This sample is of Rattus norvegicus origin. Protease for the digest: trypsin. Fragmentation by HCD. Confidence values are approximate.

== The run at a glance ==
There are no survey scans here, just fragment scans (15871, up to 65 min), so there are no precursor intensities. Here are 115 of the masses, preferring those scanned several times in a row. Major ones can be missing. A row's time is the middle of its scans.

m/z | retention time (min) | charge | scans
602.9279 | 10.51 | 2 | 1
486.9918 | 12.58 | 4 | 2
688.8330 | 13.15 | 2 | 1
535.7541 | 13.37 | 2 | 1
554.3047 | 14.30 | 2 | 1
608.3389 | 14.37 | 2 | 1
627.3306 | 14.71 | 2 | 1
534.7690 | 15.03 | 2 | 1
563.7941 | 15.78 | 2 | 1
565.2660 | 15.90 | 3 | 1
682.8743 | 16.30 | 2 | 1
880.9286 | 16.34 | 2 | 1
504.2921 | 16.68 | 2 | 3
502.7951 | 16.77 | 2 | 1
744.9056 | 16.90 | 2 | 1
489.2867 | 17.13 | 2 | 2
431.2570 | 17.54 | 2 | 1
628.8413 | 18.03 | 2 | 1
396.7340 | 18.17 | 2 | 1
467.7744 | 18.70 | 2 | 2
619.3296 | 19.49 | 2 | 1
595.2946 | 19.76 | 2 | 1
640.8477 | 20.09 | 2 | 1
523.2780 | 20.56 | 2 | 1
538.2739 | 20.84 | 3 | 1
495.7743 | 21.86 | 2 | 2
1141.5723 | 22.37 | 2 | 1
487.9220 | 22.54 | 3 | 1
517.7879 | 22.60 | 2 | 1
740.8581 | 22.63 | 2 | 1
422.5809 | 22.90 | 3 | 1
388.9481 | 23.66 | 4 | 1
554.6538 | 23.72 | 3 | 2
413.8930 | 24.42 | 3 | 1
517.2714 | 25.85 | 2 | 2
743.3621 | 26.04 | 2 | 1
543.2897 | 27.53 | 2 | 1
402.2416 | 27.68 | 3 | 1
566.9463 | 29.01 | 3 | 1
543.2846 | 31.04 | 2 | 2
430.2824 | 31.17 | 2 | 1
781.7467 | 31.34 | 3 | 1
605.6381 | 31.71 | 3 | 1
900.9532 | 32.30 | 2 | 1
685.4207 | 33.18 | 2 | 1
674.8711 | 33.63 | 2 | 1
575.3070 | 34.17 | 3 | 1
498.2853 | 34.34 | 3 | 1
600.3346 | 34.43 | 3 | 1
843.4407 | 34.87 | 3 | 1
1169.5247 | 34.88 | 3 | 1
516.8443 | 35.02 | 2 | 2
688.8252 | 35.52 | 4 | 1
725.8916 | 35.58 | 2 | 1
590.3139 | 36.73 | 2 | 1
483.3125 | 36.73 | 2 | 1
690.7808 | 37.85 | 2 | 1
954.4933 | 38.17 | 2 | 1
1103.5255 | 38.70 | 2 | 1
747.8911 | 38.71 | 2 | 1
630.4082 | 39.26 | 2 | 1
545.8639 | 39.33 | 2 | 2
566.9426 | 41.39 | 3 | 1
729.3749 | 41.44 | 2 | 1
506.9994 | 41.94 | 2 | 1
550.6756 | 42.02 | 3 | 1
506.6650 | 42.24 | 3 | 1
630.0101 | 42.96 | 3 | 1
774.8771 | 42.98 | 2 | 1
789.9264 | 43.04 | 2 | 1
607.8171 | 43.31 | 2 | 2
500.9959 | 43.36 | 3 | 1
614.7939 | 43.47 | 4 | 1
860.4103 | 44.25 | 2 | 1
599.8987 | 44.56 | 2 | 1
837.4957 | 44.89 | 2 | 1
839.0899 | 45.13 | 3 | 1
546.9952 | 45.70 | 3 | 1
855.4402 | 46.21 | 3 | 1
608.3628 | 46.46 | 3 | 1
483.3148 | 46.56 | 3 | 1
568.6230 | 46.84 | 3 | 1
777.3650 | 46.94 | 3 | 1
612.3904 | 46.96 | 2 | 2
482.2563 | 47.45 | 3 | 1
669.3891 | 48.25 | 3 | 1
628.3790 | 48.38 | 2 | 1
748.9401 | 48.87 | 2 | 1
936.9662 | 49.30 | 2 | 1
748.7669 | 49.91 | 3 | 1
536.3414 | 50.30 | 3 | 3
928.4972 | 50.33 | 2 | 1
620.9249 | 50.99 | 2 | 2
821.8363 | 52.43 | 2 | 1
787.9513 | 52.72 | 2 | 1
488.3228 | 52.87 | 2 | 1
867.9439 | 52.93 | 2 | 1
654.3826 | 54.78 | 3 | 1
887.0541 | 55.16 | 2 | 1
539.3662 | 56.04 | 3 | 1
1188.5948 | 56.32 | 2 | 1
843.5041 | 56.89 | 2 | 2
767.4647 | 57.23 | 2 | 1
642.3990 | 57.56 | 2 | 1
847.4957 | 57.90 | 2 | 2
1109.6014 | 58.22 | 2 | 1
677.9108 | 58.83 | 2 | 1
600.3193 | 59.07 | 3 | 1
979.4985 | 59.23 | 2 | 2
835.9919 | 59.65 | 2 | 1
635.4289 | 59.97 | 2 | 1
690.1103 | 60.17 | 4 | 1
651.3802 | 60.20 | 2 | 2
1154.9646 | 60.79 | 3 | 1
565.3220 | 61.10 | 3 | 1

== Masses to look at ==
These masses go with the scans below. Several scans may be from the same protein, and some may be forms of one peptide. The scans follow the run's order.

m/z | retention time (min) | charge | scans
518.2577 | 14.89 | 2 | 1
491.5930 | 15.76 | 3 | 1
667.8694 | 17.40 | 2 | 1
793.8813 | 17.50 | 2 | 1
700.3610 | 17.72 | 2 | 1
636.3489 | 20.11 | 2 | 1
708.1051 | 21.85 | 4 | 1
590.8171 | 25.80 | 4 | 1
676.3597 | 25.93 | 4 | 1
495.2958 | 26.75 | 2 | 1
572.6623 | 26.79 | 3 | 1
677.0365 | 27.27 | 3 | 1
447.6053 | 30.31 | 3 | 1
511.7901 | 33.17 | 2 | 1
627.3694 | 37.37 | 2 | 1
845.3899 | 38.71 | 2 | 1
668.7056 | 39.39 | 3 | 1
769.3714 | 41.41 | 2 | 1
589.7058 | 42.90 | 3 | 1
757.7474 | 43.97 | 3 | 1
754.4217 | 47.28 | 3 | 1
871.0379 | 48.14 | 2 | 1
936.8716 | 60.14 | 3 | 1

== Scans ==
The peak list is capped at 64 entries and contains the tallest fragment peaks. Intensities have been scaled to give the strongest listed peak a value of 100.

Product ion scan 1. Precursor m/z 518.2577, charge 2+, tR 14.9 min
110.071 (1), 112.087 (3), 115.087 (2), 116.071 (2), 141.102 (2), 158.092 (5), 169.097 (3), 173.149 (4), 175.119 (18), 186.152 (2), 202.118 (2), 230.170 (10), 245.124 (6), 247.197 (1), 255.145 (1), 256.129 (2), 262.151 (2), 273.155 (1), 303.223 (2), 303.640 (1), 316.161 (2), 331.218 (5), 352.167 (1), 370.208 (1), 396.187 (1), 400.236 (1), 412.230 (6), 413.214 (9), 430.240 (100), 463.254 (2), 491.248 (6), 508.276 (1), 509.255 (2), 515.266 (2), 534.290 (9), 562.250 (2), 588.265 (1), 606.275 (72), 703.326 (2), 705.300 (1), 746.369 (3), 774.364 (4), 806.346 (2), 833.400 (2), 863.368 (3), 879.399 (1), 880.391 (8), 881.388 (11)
Annotated peaks: 175.119 (y1 +R), 262.151 (y2 +S), 430.240 (y4 +PA), 705.300 (y6 +C(cam)D), 331.218 (b1 +(tmt)-T), 491.248 (b2 +C(cam)), 606.275 (b3 +D), 703.326 (b4 +P), 774.364 (b5 +A), 158.092 (y1-NH3), 245.124 (y2-NH3), 316.161 (y3-NH3), 412.230 (y4-H2O), 413.214 (y4-NH3), 588.265 (b3-H2O), 303.223 (a1), 463.254 (a2), 746.369 (a5), 509.255 (parent-H2O++), 141.102 (internal PA-CO), 169.097 (internal PA), 256.129 (internal PAS), 112.087 (imm(R-NH3)), 230.170 (tag ion)
Sequence: (tmt)-TC(cam)DPASR
Probability: 99%
Other candidates: none found

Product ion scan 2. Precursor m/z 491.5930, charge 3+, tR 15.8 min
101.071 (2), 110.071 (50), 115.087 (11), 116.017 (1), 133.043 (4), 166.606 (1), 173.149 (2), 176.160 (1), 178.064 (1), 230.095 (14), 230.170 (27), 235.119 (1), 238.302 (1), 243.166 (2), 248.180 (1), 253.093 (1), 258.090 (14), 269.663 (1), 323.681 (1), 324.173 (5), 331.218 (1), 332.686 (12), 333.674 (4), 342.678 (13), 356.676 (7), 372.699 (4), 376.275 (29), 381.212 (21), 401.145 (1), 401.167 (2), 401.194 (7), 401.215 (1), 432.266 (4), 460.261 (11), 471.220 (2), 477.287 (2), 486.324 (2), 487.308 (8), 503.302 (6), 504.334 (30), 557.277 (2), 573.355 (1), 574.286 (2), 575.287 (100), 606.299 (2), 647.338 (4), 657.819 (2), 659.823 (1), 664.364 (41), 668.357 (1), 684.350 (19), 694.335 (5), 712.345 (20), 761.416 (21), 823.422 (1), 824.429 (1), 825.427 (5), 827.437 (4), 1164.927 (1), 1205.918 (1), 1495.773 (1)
Annotated peaks: 376.275 (y1 +K(tmt)), 504.334 (y2 +Q), 664.364 (y3 +C(cam)), 332.686 (y3++), 761.416 (y4 +P), 381.212 (y4++), 331.218 (b1 +(tmt)-T), 460.261 (b2 +E), 575.287 (b3 +D), 712.345 (b4 +H), 356.676 (b4++), 486.324 (y2-H2O), 487.308 (y2-NH3), 647.338 (y3-NH3), 324.173 (y3-NH3++), 372.699 (y4-NH3++), 557.277 (b3-H2O), 694.335 (b4-H2O), 432.266 (a2), 684.350 (a4), 230.095 (internal PC(cam)-CO), 235.119 (internal HP), 253.093 (internal DH), 258.090 (internal PC(cam)), 101.071 (imm(Q)), 110.071 (imm(H)), 133.043 (imm(C(cam))), 230.170 (tag ion)
Sequence: (tmt)-TEDHPC(cam)QK(tmt)
Probability: 99%
Other candidates: none found

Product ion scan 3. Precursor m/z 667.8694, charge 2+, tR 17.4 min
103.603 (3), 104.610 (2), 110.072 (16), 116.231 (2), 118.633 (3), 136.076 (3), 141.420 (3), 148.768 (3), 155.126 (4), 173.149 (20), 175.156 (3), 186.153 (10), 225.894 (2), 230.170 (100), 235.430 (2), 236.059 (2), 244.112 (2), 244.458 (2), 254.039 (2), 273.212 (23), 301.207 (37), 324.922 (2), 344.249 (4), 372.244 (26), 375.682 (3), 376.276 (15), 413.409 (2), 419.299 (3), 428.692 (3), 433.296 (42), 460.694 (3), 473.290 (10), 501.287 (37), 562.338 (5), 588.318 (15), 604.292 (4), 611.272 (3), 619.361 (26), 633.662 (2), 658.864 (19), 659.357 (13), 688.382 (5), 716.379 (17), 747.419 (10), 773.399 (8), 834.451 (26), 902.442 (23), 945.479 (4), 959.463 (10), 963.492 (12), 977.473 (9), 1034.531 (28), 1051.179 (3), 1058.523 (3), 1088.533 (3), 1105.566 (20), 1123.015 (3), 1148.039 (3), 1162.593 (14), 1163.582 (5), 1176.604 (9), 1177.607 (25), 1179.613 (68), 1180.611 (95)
Annotated peaks: 376.276 (y1 +K(tmt)), 433.296 (y2 +G), 562.338 (y3 +E), 619.361 (y4 +G), 747.419 (y5 +Q), 834.451 (y6 +S), 963.492 (y7 +E), 1034.531 (y8 +A), 301.207 (b1 +(tmt)-A), 372.244 (b2 +A), 501.287 (b3 +E), 588.318 (b4 +S), 716.379 (b5 +Q), 773.399 (b6 +G), 902.442 (b7 +E), 959.463 (b8 +G), 945.479 (y7-H2O), 273.212 (a1), 344.249 (a2), 473.290 (a3), 688.382 (a5), 658.864 (parent-H2O++), 659.357 (parent-NH3++), 230.170 (tag ion)
Sequence: (tmt)-AAESQGEGK(tmt)
Probability: 99%
Other candidates: none found

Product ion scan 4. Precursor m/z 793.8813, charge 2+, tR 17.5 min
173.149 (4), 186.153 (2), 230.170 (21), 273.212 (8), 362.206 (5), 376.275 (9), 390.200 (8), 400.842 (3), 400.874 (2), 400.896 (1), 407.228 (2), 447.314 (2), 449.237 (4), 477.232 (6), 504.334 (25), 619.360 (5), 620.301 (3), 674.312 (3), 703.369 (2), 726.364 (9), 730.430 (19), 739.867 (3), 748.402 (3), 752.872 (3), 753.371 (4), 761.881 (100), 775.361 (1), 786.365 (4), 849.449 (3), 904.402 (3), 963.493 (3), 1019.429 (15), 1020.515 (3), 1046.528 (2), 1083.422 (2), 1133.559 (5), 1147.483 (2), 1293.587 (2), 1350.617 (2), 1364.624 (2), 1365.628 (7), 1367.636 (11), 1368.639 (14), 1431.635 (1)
Annotated peaks: 376.275 (y1 +K(tmt)), 447.314 (y2 +A), 504.334 (y3 +G), 619.360 (y4 +D), 748.402 (y5 +E), 849.449 (y6 +T), 963.493 (y7 +N), 390.200 (b1 +(tmt)-C(cam)), 477.232 (b2 +S), 1083.422 (b7), 1046.528 (y8-CH4SO), 1133.559 (y9-CH4SO), 674.312 (b4-CH4SO), 775.361 (b5-CH4SO), 904.402 (b6-CH4SO), 1019.429 (b7-CH4SO), 1147.483 (b9-CH4SO), 362.206 (a1), 449.237 (a2), 761.881 (parent-CH4SO++), 230.170 (tag ion)
Sequence: (tmt)-C(cam)SM(ox)NTEDGAK(tmt)
Probability: 99%
Other candidates: none found

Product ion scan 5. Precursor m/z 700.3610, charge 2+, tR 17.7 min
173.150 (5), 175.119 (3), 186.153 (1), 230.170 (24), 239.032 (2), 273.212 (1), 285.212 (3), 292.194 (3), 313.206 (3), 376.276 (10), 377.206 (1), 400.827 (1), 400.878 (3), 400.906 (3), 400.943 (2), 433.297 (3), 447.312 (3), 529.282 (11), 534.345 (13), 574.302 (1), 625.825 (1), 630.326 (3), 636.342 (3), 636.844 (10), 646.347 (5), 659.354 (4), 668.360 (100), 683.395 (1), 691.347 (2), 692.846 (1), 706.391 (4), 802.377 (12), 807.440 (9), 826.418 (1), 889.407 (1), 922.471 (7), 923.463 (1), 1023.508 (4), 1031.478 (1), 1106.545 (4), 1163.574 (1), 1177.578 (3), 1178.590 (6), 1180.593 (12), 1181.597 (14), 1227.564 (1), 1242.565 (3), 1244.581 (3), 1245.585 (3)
Annotated peaks: 376.276 (y1 +K(tmt)), 447.312 (y2 +A), 534.345 (y3 +S), 706.391 (y5 +GD), 807.440 (y6 +T), 922.471 (y7 +D), 1023.508 (y8 +T), 377.206 (b1 +(tmt)-M(ox)), 529.282 (b3-CH4SO), 630.326 (b4-CH4SO), 802.377 (b6-CH4SO), 889.407 (b7-CH4SO), 668.360 (parent-CH4SO++), 691.347 (parent-H2O++), 230.170 (tag ion)
Sequence: (tmt)-M(ox)TDTGDSAK(tmt)
Probability: 99%
Other candidates: none found

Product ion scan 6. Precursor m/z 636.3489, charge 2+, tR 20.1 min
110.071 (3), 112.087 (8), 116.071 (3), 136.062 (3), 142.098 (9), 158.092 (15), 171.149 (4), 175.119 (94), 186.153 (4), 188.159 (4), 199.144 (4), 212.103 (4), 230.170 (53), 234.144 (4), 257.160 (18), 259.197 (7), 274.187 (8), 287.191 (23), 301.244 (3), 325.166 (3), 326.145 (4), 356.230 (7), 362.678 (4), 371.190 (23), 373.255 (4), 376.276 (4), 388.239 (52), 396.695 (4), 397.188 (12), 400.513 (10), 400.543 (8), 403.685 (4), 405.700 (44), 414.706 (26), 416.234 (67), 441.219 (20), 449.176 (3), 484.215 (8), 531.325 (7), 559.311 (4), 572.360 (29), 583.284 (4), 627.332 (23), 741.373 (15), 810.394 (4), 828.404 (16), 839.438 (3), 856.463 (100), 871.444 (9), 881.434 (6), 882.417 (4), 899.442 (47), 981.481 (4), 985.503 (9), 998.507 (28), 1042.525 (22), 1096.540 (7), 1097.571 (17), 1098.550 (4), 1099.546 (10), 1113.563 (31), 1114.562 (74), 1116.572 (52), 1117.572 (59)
Annotated peaks: 175.119 (y1 +R), 274.187 (y2 +V), 373.255 (y3 +V), 531.325 (y5 +SA), 856.463 (y8 +PNN), 985.503 (y9 +E), 287.191 (b1 +(tmt)-G), 416.234 (b2 +E), 627.332 (b4 +PN), 741.373 (b5 +N), 828.404 (b6 +S), 899.442 (b7 +A), 998.507 (b8 +V), 1097.571 (b9 +V), 158.092 (y1-NH3), 257.160 (y2-NH3), 356.230 (y3-NH3), 839.438 (y8-NH3), 810.394 (b6-H2O), 881.434 (b7-H2O), 882.417 (b7-NH3), 981.481 (b8-NH3), 259.197 (a1), 388.239 (a2), 871.444 (a7), 171.149 (internal VV-CO), 199.144 (internal VV), 212.103 (internal PN), 326.145 (internal PNN), 484.215 (internal PNNSA), 583.284 (internal PNNSAV), 112.087 (imm(R-NH3)), 230.170 (tag ion)
Sequence: (tmt)-GEPNNSAVVR
Probability: 99%
Other candidates: none found

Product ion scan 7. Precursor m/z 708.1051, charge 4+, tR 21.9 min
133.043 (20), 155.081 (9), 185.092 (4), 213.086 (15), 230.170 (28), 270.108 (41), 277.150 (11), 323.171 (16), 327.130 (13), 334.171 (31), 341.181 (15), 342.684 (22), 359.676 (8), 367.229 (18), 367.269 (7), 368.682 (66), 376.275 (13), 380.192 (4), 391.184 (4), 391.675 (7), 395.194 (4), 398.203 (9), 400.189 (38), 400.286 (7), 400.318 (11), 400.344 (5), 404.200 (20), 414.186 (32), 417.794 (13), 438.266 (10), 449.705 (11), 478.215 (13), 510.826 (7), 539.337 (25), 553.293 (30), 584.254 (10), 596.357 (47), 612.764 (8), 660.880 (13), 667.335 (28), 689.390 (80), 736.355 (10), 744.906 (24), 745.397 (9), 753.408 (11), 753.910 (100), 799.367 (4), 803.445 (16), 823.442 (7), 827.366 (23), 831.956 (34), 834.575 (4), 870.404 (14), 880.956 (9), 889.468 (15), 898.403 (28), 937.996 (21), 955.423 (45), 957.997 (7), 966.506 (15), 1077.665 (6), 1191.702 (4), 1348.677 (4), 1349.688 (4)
Annotated peaks: 376.275 (y1 +K(tmt)), 367.269 (y2++ +K(tmt)), 834.575 (y3 +T), 417.794 (y3++), 510.826 (y5++ +GE), 1077.665 (y6 +G), 539.337 (y6++), 1191.702 (y7 +N), 596.357 (y7++), 660.880 (y8++ +E), 689.390 (y9++ +G), 753.910 (y10++ +E), 803.445 (y11++ +V), 831.956 (y12++ +G), 889.468 (y13++ +D), 937.996 (y14++ +P), 966.506 (y15++ +G), 367.229 (b1 +(tmt)-H), 438.266 (b2 +A), 553.293 (b3 +D), 277.150 (b3++), 667.335 (b4 +N), 334.171 (b4++), 827.366 (b5 +C(cam)), 414.186 (b5++), 898.403 (b6 +A), 449.705 (b6++), 955.423 (b7 +G), 478.215 (b7++), 584.254 (b9++ +PD), 612.764 (b10++ +G), 744.906 (y10-H2O++), 745.397 (y10-NH3++), 823.442 (y12-NH3++), 880.956 (y13-NH3++), 957.997 (y15-NH3++), 799.367 (a5), 870.404 (a6), 155.081 (internal GP), 185.092 (internal PD-CO), 213.086 (internal PD), 270.108 (internal GPD), 327.130 (internal GPDG), 133.043 (imm(C(cam))), 230.170 (tag ion)
Sequence: (tmt)-HADNC(cam)AGPDGVEGENGGETK(tmt)K(tmt)
Probability: 99%
Other candidates: none found

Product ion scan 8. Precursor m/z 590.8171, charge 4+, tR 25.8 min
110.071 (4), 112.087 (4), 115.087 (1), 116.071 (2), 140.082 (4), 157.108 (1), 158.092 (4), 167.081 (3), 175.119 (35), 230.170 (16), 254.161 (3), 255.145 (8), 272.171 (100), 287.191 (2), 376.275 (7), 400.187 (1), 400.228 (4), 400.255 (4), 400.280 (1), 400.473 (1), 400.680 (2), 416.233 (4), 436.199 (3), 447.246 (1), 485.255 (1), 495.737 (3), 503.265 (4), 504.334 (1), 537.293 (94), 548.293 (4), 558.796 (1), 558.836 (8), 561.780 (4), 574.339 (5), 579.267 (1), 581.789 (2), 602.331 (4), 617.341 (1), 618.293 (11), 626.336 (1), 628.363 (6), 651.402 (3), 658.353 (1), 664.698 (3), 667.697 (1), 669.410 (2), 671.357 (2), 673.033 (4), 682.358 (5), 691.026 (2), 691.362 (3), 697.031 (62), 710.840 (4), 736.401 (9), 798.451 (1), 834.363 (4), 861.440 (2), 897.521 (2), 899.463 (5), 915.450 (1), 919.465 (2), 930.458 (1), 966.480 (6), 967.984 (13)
Annotated peaks: 175.119 (y1 +R), 272.171 (y2 +P), 287.191 (b1 +(tmt)-G), 416.233 (b2 +E), 503.265 (b3 +S), 618.293 (b4 +D), 834.363 (b6 +TD), 495.737 (b7++ +R), 710.840 (b11++), 626.336 (b13+++ +VK(tmt)), 697.031 (b15+++ +PD), 157.108 (y1-H2O), 158.092 (y1-NH3), 254.161 (y2-H2O), 255.145 (y2-NH3), 485.255 (b3-H2O), 669.410 (internal VK(tmt)PD), 112.087 (imm(R-NH3)), 230.170 (tag ion)
Sequence: (tmt)-GESDTDRTTVEVK(tmt)PDPR
Probability: 99%
Other candidates: none found

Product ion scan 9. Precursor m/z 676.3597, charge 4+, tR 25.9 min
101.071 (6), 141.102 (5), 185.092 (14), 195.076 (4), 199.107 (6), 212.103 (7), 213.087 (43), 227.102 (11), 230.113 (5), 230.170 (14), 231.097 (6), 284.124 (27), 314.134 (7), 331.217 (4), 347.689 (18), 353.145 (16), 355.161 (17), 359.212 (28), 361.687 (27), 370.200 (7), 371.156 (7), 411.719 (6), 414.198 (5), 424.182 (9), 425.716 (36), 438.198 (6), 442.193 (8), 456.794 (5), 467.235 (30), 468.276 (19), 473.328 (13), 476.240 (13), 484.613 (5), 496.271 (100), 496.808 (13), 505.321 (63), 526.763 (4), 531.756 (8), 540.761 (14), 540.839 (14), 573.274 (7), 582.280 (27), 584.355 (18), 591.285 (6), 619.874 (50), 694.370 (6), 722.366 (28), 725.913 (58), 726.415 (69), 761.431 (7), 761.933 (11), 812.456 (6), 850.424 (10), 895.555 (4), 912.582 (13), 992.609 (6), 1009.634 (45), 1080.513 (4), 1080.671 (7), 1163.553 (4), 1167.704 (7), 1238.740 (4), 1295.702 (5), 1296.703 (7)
Annotated peaks: 473.328 (y2 +PK(tmt)), 912.582 (y6), 456.794 (y6++), 1009.634 (y7 +P), 505.321 (y7++), 1080.671 (y8 +A), 540.839 (y8++), 1167.704 (y9 +S), 584.355 (y9++), 1238.740 (y10 +A), 619.874 (y10++), 725.913 (y12++ +PD), 761.431 (y13++ +A), 359.212 (b1 +(tmt)-E), 496.271 (b2 +H), 722.366 (b4 +PE), 361.687 (b4++), 850.424 (b5 +Q), 425.716 (b5++), 476.240 (b6++ +T), 1080.513 (b7 +E), 540.761 (b7++), 591.285 (b8++ +T), 895.555 (y6-NH3), 992.609 (y7-NH3), 496.808 (y7-NH3++), 467.235 (b6-H2O++), 531.756 (b7-H2O++), 1163.553 (b8-H2O), 582.280 (b8-H2O++), 331.217 (a1), 468.276 (a2), 694.370 (a4), 185.092 (internal PS), 199.107 (internal PE-CO), 212.103 (internal QT-H2O), 213.087 (internal PD), 227.102 (internal PE), 230.113 (internal QT), 231.097 (internal TE), 284.124 (internal APD), 355.161 (internal PEQ), 371.156 (internal PDAS), 442.193 (internal PDASA), 101.071 (imm(Q)), 230.170 (tag ion), 726.415 (y12++ 13C), 761.933 (y13++ 13C)
Sequence: (tmt)-EHPEQTETAPDASAPPSVRPK(tmt)
Probability: 99%
Other candidates: none found

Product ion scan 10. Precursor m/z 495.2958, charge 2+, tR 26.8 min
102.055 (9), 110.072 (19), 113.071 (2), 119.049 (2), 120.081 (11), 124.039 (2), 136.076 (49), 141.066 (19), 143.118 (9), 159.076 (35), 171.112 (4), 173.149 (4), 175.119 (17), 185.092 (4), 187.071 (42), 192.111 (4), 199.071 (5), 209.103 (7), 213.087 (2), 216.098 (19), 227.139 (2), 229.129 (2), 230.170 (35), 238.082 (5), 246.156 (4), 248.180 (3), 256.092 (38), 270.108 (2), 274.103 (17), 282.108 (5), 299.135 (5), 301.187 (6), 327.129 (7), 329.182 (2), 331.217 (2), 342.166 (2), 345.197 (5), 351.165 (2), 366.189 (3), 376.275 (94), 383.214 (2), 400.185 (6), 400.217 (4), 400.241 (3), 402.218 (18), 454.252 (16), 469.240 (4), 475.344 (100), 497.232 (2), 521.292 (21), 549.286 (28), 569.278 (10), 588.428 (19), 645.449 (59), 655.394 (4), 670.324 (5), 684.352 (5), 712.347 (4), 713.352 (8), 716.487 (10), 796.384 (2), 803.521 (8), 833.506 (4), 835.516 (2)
Annotated peaks: 376.275 (y1 +K(tmt)), 475.344 (y2 +V), 588.428 (y3 +L), 645.449 (y4 +G), 716.487 (y5 +A), 803.521 (y6 +S), 187.071 (b2 +GE), 274.103 (b3 +S), 256.092 (b3-H2O), 327.129 (b4-H2O), 497.232 (b6-H2O), 159.076 (a2), 143.118 (internal GL-CO), 171.112 (internal GL), 216.098 (internal SAG), 329.182 (internal SAGL), 102.055 (imm(E)), 230.170 (tag ion)
Sequence: GESAGLVK(tmt)
Probability: 99%
Other candidates: none found

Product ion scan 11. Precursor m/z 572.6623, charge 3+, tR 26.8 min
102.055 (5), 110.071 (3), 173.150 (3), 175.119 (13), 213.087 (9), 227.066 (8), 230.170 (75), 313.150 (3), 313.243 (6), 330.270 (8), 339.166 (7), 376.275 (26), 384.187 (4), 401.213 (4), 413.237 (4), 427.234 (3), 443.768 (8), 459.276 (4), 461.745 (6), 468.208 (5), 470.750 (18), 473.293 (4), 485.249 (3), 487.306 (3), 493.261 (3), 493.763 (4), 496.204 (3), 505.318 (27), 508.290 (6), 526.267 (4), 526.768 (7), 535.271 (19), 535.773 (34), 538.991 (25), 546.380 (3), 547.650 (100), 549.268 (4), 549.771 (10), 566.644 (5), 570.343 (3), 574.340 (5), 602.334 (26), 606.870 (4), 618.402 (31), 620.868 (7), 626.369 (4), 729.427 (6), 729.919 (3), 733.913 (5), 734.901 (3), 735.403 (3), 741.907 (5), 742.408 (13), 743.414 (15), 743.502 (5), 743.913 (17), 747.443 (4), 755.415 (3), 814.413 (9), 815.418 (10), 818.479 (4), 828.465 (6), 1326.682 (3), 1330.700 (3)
Annotated peaks: none
Sequence: no confident match

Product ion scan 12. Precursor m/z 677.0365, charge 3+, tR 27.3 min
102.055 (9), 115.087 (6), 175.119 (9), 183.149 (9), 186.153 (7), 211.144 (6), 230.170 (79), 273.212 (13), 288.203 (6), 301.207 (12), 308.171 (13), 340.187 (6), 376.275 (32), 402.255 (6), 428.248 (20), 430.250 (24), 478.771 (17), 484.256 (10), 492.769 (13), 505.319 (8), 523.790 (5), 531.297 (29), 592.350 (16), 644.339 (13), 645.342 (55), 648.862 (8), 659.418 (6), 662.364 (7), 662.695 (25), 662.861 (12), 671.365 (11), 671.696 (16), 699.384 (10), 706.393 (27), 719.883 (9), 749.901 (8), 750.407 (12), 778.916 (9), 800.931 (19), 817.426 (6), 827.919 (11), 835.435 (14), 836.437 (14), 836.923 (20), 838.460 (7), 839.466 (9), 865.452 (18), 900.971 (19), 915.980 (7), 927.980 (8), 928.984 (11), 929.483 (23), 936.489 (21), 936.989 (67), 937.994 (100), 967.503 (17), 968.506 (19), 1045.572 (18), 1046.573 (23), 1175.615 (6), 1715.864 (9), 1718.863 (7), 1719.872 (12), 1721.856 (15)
Annotated peaks: 376.275 (y1 +K(tmt)), 505.319 (y2 +E), 592.350 (y3 +S), 706.393 (y4 +N), 835.435 (y5 +E), 1045.572 (y7 +PL), 749.901 (y11++), 301.207 (b1 +(tmt)-A), 430.250 (b2 +E), 531.297 (b3 +T), 699.384 (b5 +PA), 428.248 (b6++ +R), 492.769 (b7++ +E), 662.364 (b10++ +PLE), 817.426 (y5-H2O), 838.460 (b6-NH3), 967.503 (b7-NH3), 484.256 (b7-NH3++), 273.212 (a1), 402.255 (a2), 671.365 (parent-NH3+++), 340.187 (internal EPL), 102.055 (imm(E)), 230.170 (tag ion), 671.696 (parent-NH3+++ 13C), 750.407 (y11++ 13C), 836.437 (y5 13C), 968.506 (b7-NH3 13C), 1046.573 (y7 13C)
Sequence: (tmt)-AETPAREPLENSEK(tmt)
Probability: 99%
Other candidates: none found

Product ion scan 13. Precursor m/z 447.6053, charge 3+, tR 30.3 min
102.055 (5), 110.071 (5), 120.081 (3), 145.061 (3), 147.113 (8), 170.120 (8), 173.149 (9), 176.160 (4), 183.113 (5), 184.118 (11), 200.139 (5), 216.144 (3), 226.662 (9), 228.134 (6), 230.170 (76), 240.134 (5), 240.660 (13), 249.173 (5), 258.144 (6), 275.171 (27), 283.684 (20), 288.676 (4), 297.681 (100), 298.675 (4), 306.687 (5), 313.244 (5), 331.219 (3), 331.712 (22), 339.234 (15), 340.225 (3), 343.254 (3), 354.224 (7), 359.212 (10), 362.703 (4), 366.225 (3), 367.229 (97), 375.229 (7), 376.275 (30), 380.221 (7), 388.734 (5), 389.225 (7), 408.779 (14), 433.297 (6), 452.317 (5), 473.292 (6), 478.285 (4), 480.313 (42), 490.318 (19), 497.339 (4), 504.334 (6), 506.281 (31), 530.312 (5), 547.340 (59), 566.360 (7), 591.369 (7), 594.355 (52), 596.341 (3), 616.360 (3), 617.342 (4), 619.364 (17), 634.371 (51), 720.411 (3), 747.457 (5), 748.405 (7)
Annotated peaks: 376.275 (y1 +K(tmt)), 490.318 (y2 +N), 547.340 (y3 +G), 634.371 (y4 +S), 747.457 (y5 +L), 367.229 (b1 +(tmt)-H), 184.118 (b1++), 480.313 (b2 +L), 240.660 (b2++), 594.355 (b3 +N), 297.681 (b3++), 354.224 (b4++ +L), 473.292 (y2-NH3), 530.312 (y3-NH3), 616.360 (y4-H2O), 617.342 (y4-NH3), 288.676 (b3-H2O++), 388.734 (b5-H2O++), 389.225 (b5-NH3++), 339.234 (a1), 452.317 (a2), 566.360 (a3), 145.061 (internal SG), 200.139 (internal LN-CO), 228.134 (internal LN), 240.134 (internal LSG-H2O), 258.144 (internal LSG), 110.071 (imm(H)), 230.170 (tag ion)
Sequence: (tmt)-HLNLSGNK(tmt)
Probability: 99%
Other candidates: none found

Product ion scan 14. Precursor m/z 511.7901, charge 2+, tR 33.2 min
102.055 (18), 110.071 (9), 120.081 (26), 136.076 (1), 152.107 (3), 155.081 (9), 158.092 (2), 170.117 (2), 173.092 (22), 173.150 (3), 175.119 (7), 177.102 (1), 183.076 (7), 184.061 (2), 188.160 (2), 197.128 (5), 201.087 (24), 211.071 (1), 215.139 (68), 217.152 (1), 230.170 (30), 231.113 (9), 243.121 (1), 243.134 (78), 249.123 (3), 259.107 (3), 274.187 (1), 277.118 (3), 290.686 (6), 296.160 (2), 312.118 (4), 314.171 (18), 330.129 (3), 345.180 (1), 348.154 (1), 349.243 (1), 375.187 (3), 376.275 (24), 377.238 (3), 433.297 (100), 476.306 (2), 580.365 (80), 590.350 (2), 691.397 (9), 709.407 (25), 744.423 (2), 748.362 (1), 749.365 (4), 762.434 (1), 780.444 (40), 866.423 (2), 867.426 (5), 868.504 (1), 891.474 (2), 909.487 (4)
Annotated peaks: 376.275 (y1 +K(tmt)), 433.297 (y2 +G), 580.365 (y3 +F), 709.407 (y4 +E), 780.444 (y5 +A), 909.487 (y6 +E), 243.134 (b2 +LE), 314.171 (b3 +A), 691.397 (y4-H2O), 762.434 (y5-H2O), 891.474 (y6-H2O), 296.160 (b3-H2O), 215.139 (a2), 173.092 (internal EA-CO), 183.076 (internal EA-H2O), 201.087 (internal EA), 249.123 (internal EF-CO), 259.107 (internal EF-H2O), 277.118 (internal EF), 312.118 (internal EAE-H2O), 330.129 (internal EAE), 348.154 (internal AEF), 102.055 (imm(E)), 120.081 (imm(F)), 230.170 (tag ion)
Sequence: LEAEFGK(tmt)
Probability: 99%
Other candidates: none found

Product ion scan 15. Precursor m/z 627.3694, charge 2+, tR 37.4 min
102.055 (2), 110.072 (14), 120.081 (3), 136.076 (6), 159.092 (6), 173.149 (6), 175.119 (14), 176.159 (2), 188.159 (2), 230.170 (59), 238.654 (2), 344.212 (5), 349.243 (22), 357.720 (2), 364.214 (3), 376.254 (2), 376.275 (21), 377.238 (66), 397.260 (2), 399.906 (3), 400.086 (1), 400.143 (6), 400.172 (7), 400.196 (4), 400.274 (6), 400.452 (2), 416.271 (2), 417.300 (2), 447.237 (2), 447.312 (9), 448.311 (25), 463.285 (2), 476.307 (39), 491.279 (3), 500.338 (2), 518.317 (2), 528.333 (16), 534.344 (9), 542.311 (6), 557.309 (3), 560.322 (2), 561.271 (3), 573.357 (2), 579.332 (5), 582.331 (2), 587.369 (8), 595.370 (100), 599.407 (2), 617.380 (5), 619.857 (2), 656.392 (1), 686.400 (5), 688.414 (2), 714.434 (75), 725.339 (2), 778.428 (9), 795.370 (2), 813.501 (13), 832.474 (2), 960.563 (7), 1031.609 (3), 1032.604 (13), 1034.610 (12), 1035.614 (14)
Annotated peaks: 376.275 (y1 +K(tmt)), 447.312 (y2 +A), 534.344 (y3 +S), 778.428 (y5 +PM(ox)), 377.238 (b1 +(tmt)-F), 476.307 (b2 +V), 573.357 (b3 +P), 617.380 (y4-CH4SO), 714.434 (y5-CH4SO), 813.501 (y6-CH4SO), 656.392 (b4-CH4SO), 349.243 (a1), 448.311 (a2), 595.370 (parent-CH4SO++), 120.081 (imm(F)), 230.170 (tag ion)
Sequence: (tmt)-FVPM(ox)SAK(tmt)
Probability: 99%
Other candidates: none found

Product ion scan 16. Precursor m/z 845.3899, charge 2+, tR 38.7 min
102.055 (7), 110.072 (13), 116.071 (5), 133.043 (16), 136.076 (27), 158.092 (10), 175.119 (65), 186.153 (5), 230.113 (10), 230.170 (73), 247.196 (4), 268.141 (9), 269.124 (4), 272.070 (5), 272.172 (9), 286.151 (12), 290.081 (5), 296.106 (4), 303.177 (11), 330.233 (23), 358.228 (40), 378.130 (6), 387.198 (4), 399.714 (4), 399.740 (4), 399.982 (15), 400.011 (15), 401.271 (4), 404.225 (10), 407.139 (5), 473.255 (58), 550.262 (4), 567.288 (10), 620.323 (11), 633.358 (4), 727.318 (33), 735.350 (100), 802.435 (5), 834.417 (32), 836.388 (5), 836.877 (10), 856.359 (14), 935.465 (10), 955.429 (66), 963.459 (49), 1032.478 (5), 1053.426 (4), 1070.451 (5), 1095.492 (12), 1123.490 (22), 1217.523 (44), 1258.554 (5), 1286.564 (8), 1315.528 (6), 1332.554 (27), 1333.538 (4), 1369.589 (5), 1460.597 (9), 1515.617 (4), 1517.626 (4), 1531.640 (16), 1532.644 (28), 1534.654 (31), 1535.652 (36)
Annotated peaks: 175.119 (y1 +R), 303.177 (y2 +Q), 404.225 (y3 +T), 567.288 (y4 +Y), 727.318 (y5 +C(cam)), 856.359 (y6 +E), 955.429 (y7 +V), 1070.451 (y8 +D), 1217.523 (y9 +F), 1332.554 (y10 +D), 358.228 (b1 +(tmt)-Q), 473.255 (b2 +D), 620.323 (b3 +F), 735.350 (b4 +D), 834.417 (b5 +V), 963.459 (b6 +E), 1123.490 (b7 +C(cam)), 1286.564 (b8 +Y), 158.092 (y1-NH3), 286.151 (y2-NH3), 387.198 (y3-NH3), 550.262 (y4-NH3), 1053.426 (y8-NH3), 1315.528 (y10-NH3), 1369.589 (b9-H2O), 330.233 (a1), 935.465 (a6), 1095.492 (a7), 1258.554 (a8), 836.388 (parent-H2O++), 836.877 (parent-NH3++), 230.113 (internal TQ), 272.070 (internal EC(cam)-H2O), 290.081 (internal EC(cam)), 378.130 (internal DFD), 102.055 (imm(E)), 133.043 (imm(C(cam))), 136.076 (imm(Y)), 230.170 (tag ion)
Sequence: (tmt)-QDFDVEC(cam)YTQR
Probability: 99%
Other candidates: none found

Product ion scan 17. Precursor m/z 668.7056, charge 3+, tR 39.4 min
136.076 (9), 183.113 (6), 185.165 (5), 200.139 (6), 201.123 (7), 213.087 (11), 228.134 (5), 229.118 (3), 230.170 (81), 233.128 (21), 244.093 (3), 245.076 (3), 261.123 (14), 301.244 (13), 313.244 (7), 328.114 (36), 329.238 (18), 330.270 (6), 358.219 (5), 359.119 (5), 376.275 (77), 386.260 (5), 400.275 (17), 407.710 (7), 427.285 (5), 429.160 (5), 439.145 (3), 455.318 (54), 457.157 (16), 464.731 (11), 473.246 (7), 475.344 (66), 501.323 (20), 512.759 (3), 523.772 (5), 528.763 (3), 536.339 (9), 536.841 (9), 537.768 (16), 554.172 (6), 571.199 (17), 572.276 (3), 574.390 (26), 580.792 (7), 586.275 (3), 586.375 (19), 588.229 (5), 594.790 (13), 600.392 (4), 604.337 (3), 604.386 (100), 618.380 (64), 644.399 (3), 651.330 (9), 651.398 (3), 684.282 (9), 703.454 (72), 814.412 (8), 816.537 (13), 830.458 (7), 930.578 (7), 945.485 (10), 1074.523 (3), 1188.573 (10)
Annotated peaks: 376.275 (y1 +K(tmt)), 475.344 (y2 +V), 604.386 (y3 +E), 703.454 (y4 +V), 816.537 (y5 +L), 930.578 (y6 +N), 455.318 (b2 +K(tmt)P), 618.380 (b3 +Y), 358.219 (b4++ +P), 830.458 (b5 +D), 945.485 (b6 +D), 473.246 (b6++), 1074.523 (b7 +E), 537.768 (b7++), 1188.573 (b8 +N), 594.790 (b8++), 651.330 (b9++ +L), 586.375 (y3-H2O), 464.731 (b6-NH3++), 528.763 (b7-H2O++), 586.275 (b8-NH3++), 330.270 (a1), 200.139 (internal NL-CO), 201.123 (internal VE-CO), 213.087 (internal PD), 228.134 (internal NL), 229.118 (internal VE), 233.128 (internal PY-CO), 244.093 (internal EN), 245.076 (internal DE), 261.123 (internal PY), 328.114 (internal PDD), 359.119 (internal DEN), 457.157 (internal PDDE), 571.199 (internal PDDEN), 588.229 (internal PYPDD), 684.282 (internal PDDENL), 136.076 (imm(Y)), 230.170 (tag ion)
Sequence: K(tmt)PYPDDENLVEVK(tmt)
Probability: 99%
Other candidates: none found

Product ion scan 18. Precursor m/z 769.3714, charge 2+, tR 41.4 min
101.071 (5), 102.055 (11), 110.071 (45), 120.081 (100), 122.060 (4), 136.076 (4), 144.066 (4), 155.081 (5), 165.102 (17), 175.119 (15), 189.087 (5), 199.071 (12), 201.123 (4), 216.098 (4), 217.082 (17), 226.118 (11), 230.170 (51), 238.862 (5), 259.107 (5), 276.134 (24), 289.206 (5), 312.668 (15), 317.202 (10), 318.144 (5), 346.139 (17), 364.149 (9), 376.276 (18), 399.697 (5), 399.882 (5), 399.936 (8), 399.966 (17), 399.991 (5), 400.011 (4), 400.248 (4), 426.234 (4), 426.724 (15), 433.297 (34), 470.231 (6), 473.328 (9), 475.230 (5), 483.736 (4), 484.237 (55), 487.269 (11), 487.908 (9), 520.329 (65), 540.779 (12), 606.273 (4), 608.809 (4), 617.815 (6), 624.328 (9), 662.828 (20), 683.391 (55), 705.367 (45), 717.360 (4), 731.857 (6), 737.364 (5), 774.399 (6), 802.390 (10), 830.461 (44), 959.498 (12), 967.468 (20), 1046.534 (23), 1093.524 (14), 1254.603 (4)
Annotated peaks: 376.276 (y1 +K(tmt)), 433.297 (y2 +G), 520.329 (y3 +S), 683.391 (y4 +Y), 830.461 (y5 +F), 959.498 (y6 +E), 1046.534 (y7 +S), 217.082 (b2 +DT), 364.149 (b3 +F), 199.071 (b2-H2O), 346.139 (b3-H2O), 189.087 (a2), 216.098 (internal QS), 276.134 (internal FQ), 101.071 (imm(Q)), 102.055 (imm(E)), 120.081 (imm(F)), 136.076 (imm(Y)), 230.170 (tag ion)
Sequence: DTFQSEFYSGK(tmt)
Probability: 99%
Other candidates: none found

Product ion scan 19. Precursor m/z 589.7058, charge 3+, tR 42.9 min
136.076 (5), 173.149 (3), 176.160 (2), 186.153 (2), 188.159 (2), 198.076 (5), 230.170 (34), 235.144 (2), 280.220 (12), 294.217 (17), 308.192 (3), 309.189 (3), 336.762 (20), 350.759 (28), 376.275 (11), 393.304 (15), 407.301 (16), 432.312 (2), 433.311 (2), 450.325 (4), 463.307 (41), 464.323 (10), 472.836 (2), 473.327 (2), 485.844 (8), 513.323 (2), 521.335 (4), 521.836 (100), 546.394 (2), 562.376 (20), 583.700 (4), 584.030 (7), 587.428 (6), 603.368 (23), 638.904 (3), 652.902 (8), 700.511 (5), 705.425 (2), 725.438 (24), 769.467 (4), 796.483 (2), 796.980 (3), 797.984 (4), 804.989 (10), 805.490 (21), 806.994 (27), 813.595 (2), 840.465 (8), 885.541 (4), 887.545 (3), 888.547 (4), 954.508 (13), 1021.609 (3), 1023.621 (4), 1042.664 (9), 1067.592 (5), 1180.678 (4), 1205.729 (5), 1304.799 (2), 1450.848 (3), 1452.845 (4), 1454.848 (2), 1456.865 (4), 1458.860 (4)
Annotated peaks: 376.275 (y1 +K(tmt)), 463.307 (y2 +S), 562.376 (y3 +V), 725.438 (y4 +Y), 840.465 (y5 +D), 954.508 (y6 +N), 1067.592 (y7 +I), 1180.678 (y8 +L), 587.428 (b1 +(tmt)-K(tmt)), 294.217 (b1++), 700.511 (b2 +L), 350.759 (b2++), 813.595 (b3 +I), 407.301 (b3++), 464.323 (b4++ +N), 1042.664 (b5 +D), 521.836 (b5++), 1205.729 (b6 +Y), 603.368 (b6++), 1304.799 (b7 +V), 652.902 (b7++), 513.323 (b5-NH3++), 583.700 (parent-H2O+++), 584.030 (parent-NH3+++), 136.076 (imm(Y)), 230.170 (tag ion)
Sequence: (tmt)-K(tmt)LINDYVSK(tmt)
Probability: 99%
Other candidates: none found

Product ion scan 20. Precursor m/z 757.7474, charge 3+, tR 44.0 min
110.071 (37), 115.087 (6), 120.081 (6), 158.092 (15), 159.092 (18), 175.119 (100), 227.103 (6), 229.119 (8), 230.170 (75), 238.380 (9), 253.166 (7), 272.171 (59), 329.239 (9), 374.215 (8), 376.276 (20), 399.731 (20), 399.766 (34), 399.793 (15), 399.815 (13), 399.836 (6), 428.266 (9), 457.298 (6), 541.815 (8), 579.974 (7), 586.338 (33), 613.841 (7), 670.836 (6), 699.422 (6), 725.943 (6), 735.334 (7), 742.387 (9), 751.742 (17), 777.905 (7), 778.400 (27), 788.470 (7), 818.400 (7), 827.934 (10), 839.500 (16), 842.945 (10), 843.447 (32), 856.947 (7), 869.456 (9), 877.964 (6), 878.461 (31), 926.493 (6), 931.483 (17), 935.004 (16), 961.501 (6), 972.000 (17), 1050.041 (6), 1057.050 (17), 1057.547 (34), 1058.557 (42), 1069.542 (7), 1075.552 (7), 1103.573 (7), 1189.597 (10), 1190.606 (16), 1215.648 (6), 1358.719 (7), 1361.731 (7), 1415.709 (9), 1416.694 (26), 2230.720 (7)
Annotated peaks: 175.119 (y1 +R), 1189.597 (y11), 1415.709 (y13 +PE), 842.945 (y15++ +LR), 329.239 (b1 +(tmt)-V), 457.298 (b2 +Q), 586.338 (b3 +E), 699.422 (b4 +L), 428.266 (b5++ +R), 742.387 (b11++), 777.905 (b12++ +A), 877.964 (b14++ +VT), 158.092 (y1-NH3), 869.456 (b14-NH3++), 751.742 (parent-NH3+++), 230.170 (tag ion), 778.400 (b12++ 13C), 843.447 (y15++ 13C), 878.461 (b14++ 13C), 1190.606 (y11 13C)
Sequence: (tmt)-VQELRPESGEEAVTLVER isolated at M+1
Probability: 99%
Other candidates: none found

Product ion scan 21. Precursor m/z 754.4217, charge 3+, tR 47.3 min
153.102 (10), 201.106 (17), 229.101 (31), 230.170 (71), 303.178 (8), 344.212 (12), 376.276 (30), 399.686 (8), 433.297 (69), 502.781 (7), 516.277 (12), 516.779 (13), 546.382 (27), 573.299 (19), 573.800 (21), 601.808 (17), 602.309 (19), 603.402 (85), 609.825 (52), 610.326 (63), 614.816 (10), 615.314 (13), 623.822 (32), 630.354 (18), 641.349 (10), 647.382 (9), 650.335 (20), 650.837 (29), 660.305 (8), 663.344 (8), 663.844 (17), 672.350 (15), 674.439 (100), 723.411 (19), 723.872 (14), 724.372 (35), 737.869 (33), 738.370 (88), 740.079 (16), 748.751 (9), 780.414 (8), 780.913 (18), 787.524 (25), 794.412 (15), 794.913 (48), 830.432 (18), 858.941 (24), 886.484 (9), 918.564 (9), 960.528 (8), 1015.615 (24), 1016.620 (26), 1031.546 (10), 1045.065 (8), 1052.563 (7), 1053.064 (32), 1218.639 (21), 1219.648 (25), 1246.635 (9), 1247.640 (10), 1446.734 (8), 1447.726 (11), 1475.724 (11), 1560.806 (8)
Annotated peaks: 376.276 (y1 +K(tmt)), 433.297 (y2 +G), 546.382 (y3 +L), 603.402 (y4 +G), 674.439 (y5 +A), 787.524 (y6 +I), 918.564 (y7 +M), 1015.615 (y8 +P), 344.212 (b1 +(tmt)-N), 647.382 (b3 +FR), 1031.546 (b7), 516.277 (b7++), 573.299 (b8++ +N), 1246.635 (b9 +T), 623.822 (b9++), 672.350 (b10++ +P), 737.869 (b11++ +M), 794.412 (b12++ +I), 630.354 (b3-NH3), 614.816 (b9-H2O++), 615.314 (b9-NH3++), 663.344 (b10-H2O++), 1218.639 (a9), 748.751 (parent-NH3+++), 201.106 (internal PM-CO), 229.101 (internal PM), 230.170 (tag ion), 516.779 (b7++ 13C), 573.800 (b8++ 13C), 1016.620 (y8 13C), 1219.648 (a9 13C), 1247.640 (b9 13C)
Sequence: (tmt)-NFRPGTENTPMIAGLGK(tmt)
Probability: 99%
Other candidates: none found

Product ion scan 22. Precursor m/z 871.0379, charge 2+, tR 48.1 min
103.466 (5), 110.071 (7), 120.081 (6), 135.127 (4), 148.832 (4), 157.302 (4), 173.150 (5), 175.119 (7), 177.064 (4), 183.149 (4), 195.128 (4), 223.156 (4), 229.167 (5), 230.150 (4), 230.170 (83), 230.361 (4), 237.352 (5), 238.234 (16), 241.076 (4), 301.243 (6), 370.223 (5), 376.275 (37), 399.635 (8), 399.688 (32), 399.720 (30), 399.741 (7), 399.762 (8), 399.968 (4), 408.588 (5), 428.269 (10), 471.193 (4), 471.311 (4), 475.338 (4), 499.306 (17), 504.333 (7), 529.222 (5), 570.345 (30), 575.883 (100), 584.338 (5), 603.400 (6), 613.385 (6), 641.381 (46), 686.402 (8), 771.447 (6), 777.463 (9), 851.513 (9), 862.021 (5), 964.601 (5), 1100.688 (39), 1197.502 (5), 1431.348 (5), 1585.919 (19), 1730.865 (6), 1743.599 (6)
Annotated peaks: 376.275 (y1 +K(tmt)), 504.333 (y2 +Q), 603.400 (y3 +V), 777.463 (y5 +SS), 1100.688 (y8 +PII), 428.269 (b2 +(tmt)-PT), 499.306 (b3 +A), 570.345 (b4 +A), 641.381 (b5 +A), 851.513 (b7 +PI), 964.601 (b8 +I), 471.311 (a3), 613.385 (a5), 862.021 (parent-H2O++), 230.170 (tag ion)
Sequence: (tmt)-PTAAAPIISSVQK(tmt)
Probability: 99%
Other candidates: none found

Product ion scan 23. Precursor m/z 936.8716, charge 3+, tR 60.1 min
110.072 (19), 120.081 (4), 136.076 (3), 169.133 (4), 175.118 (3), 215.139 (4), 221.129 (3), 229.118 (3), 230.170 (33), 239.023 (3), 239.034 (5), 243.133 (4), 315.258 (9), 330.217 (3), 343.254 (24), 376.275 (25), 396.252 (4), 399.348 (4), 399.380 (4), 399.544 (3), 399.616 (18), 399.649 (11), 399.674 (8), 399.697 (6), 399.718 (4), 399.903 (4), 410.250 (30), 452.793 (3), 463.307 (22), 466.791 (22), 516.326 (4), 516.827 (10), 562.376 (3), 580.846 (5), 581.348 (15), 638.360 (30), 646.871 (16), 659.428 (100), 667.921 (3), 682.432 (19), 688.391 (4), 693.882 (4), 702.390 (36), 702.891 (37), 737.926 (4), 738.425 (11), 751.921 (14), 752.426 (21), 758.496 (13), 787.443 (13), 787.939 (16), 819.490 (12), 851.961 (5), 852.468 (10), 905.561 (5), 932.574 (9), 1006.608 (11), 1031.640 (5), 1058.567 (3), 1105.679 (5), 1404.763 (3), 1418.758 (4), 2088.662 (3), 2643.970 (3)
Annotated peaks: 376.275 (y1 +K(tmt)), 463.307 (y2 +S), 562.376 (y3 +V), 659.428 (y4 +P), 330.217 (y4++), 758.496 (y5 +V), 905.561 (y6 +F), 1006.608 (y7 +T), 1105.679 (y8 +V), 343.254 (b1 +(tmt)-L), 682.432 (b4 +PLE), 819.490 (b5 +H), 410.250 (b5++), 932.574 (b6 +L), 466.791 (b6++), 1031.640 (b7 +V), 516.326 (b7++), 580.846 (b8++ +E), 638.360 (b9++ +D), 702.390 (b10++ +Q), 751.921 (b11++ +V), 787.443 (b12++ +A), 851.961 (b13++ +E), 693.882 (b10-NH3++), 315.258 (a1), 215.139 (internal LE-CO), 229.118 (internal VE), 243.133 (internal LE), 110.072 (imm(H)), 120.081 (imm(F)), 230.170 (tag ion), 516.827 (b7++ 13C), 581.348 (b8++ 13C), 702.891 (b10++ 13C), 752.426 (b11++ 13C), 787.939 (b12++ 13C), 852.468 (b13++ 13C)
Sequence: (tmt)-LPLEHLVEDQVAEVTFVPVSK(tmt) isolated at M+1
Probability: 99%
Other candidates: none found

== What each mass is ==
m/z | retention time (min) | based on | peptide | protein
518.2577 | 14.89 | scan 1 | (tmt)-TC(cam)DPASR | Dnmt1
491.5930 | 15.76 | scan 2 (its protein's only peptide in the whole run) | (tmt)-TEDHPC(cam)QK(tmt) | Polr2i (rests on one peptide)
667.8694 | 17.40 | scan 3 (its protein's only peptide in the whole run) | (tmt)-AAESQGEGK(tmt) | Mrps31 (rests on one peptide)
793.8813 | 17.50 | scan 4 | (tmt)-C(cam)SM(ox)NTEDGAK(tmt) | Ube2o
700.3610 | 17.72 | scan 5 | (tmt)-M(ox)TDTGDSAK(tmt) | Fig4
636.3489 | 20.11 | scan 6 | (tmt)-GEPNNSAVVR | Ifitm2
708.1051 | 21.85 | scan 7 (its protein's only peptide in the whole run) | (tmt)-HADNC(cam)AGPDGVEGENGGETK(tmt)K(tmt) | Ctcf (rests on one peptide)
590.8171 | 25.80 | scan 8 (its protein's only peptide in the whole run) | (tmt)-GESDTDRTTVEVK(tmt)PDPR | KIAA0319 like (A0A8I6APE1) (rests on one peptide)
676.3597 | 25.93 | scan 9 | (tmt)-EHPEQTETAPDASAPPSVRPK(tmt) | Ube2o
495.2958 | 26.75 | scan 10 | GESAGLVK(tmt) | Itih4
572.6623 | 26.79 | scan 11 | no label | -
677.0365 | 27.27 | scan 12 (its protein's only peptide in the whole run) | (tmt)-AETPAREPLENSEK(tmt) | Pilra (rests on one peptide)
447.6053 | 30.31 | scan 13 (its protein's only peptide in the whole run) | (tmt)-HLNLSGNK(tmt) | Anp32a (rests on one peptide)
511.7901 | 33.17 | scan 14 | LEAEFGK(tmt) | Scly
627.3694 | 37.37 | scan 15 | (tmt)-FVPM(ox)SAK(tmt) | Serpina3n
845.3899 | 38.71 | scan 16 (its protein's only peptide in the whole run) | (tmt)-QDFDVEC(cam)YTQR | Rapgef1 (rests on one peptide)
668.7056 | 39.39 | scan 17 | K(tmt)PYPDDENLVEVK(tmt) | Npepps
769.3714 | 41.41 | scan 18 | DTFQSEFYSGK(tmt) | Serpina3n
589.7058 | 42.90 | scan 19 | (tmt)-K(tmt)LINDYVSK(tmt) | Serpina3n
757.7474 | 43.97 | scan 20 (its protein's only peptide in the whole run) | (tmt)-VQELRPESGEEAVTLVER isolated at M+1 | Zfp263 (rests on one peptide)
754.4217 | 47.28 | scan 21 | (tmt)-NFRPGTENTPMIAGLGK(tmt) | Scly
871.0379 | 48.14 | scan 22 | (tmt)-PTAAAPIISSVQK(tmt) | Fig4
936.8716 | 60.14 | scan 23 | (tmt)-LPLEHLVEDQVAEVTFVPVSK(tmt) isolated at M+1 | Scly

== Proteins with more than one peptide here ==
- Scans 4 and 9: 2 peptides of (E3-independent) E2 ubiquitin-conjugating enzyme (Ube2o, A0A8I6A0W6). These scans cover residues 228-237 and 1214-1234 of its 1291 residues.
- Scans 5 and 22: 2 peptides of FIG4 phosphoinositide 5-phosphatase (Fig4, A6KTC8). These scans cover residues 2-14 and 781-789 of its 907 residues.
- Scans 14, 21 and 23: 3 peptides of Selenocysteine lyase (Scly, Q68FT9). These scans cover residues 138-158, 279-295 and 322-328 of its 432 residues.
- Scans 15, 18 and 19: 3 peptides of Serine protease inhibitor A3N (Serpina3n, P09006). These scans cover residues 176-184, 223-233 and 378-384 of its 418 residues.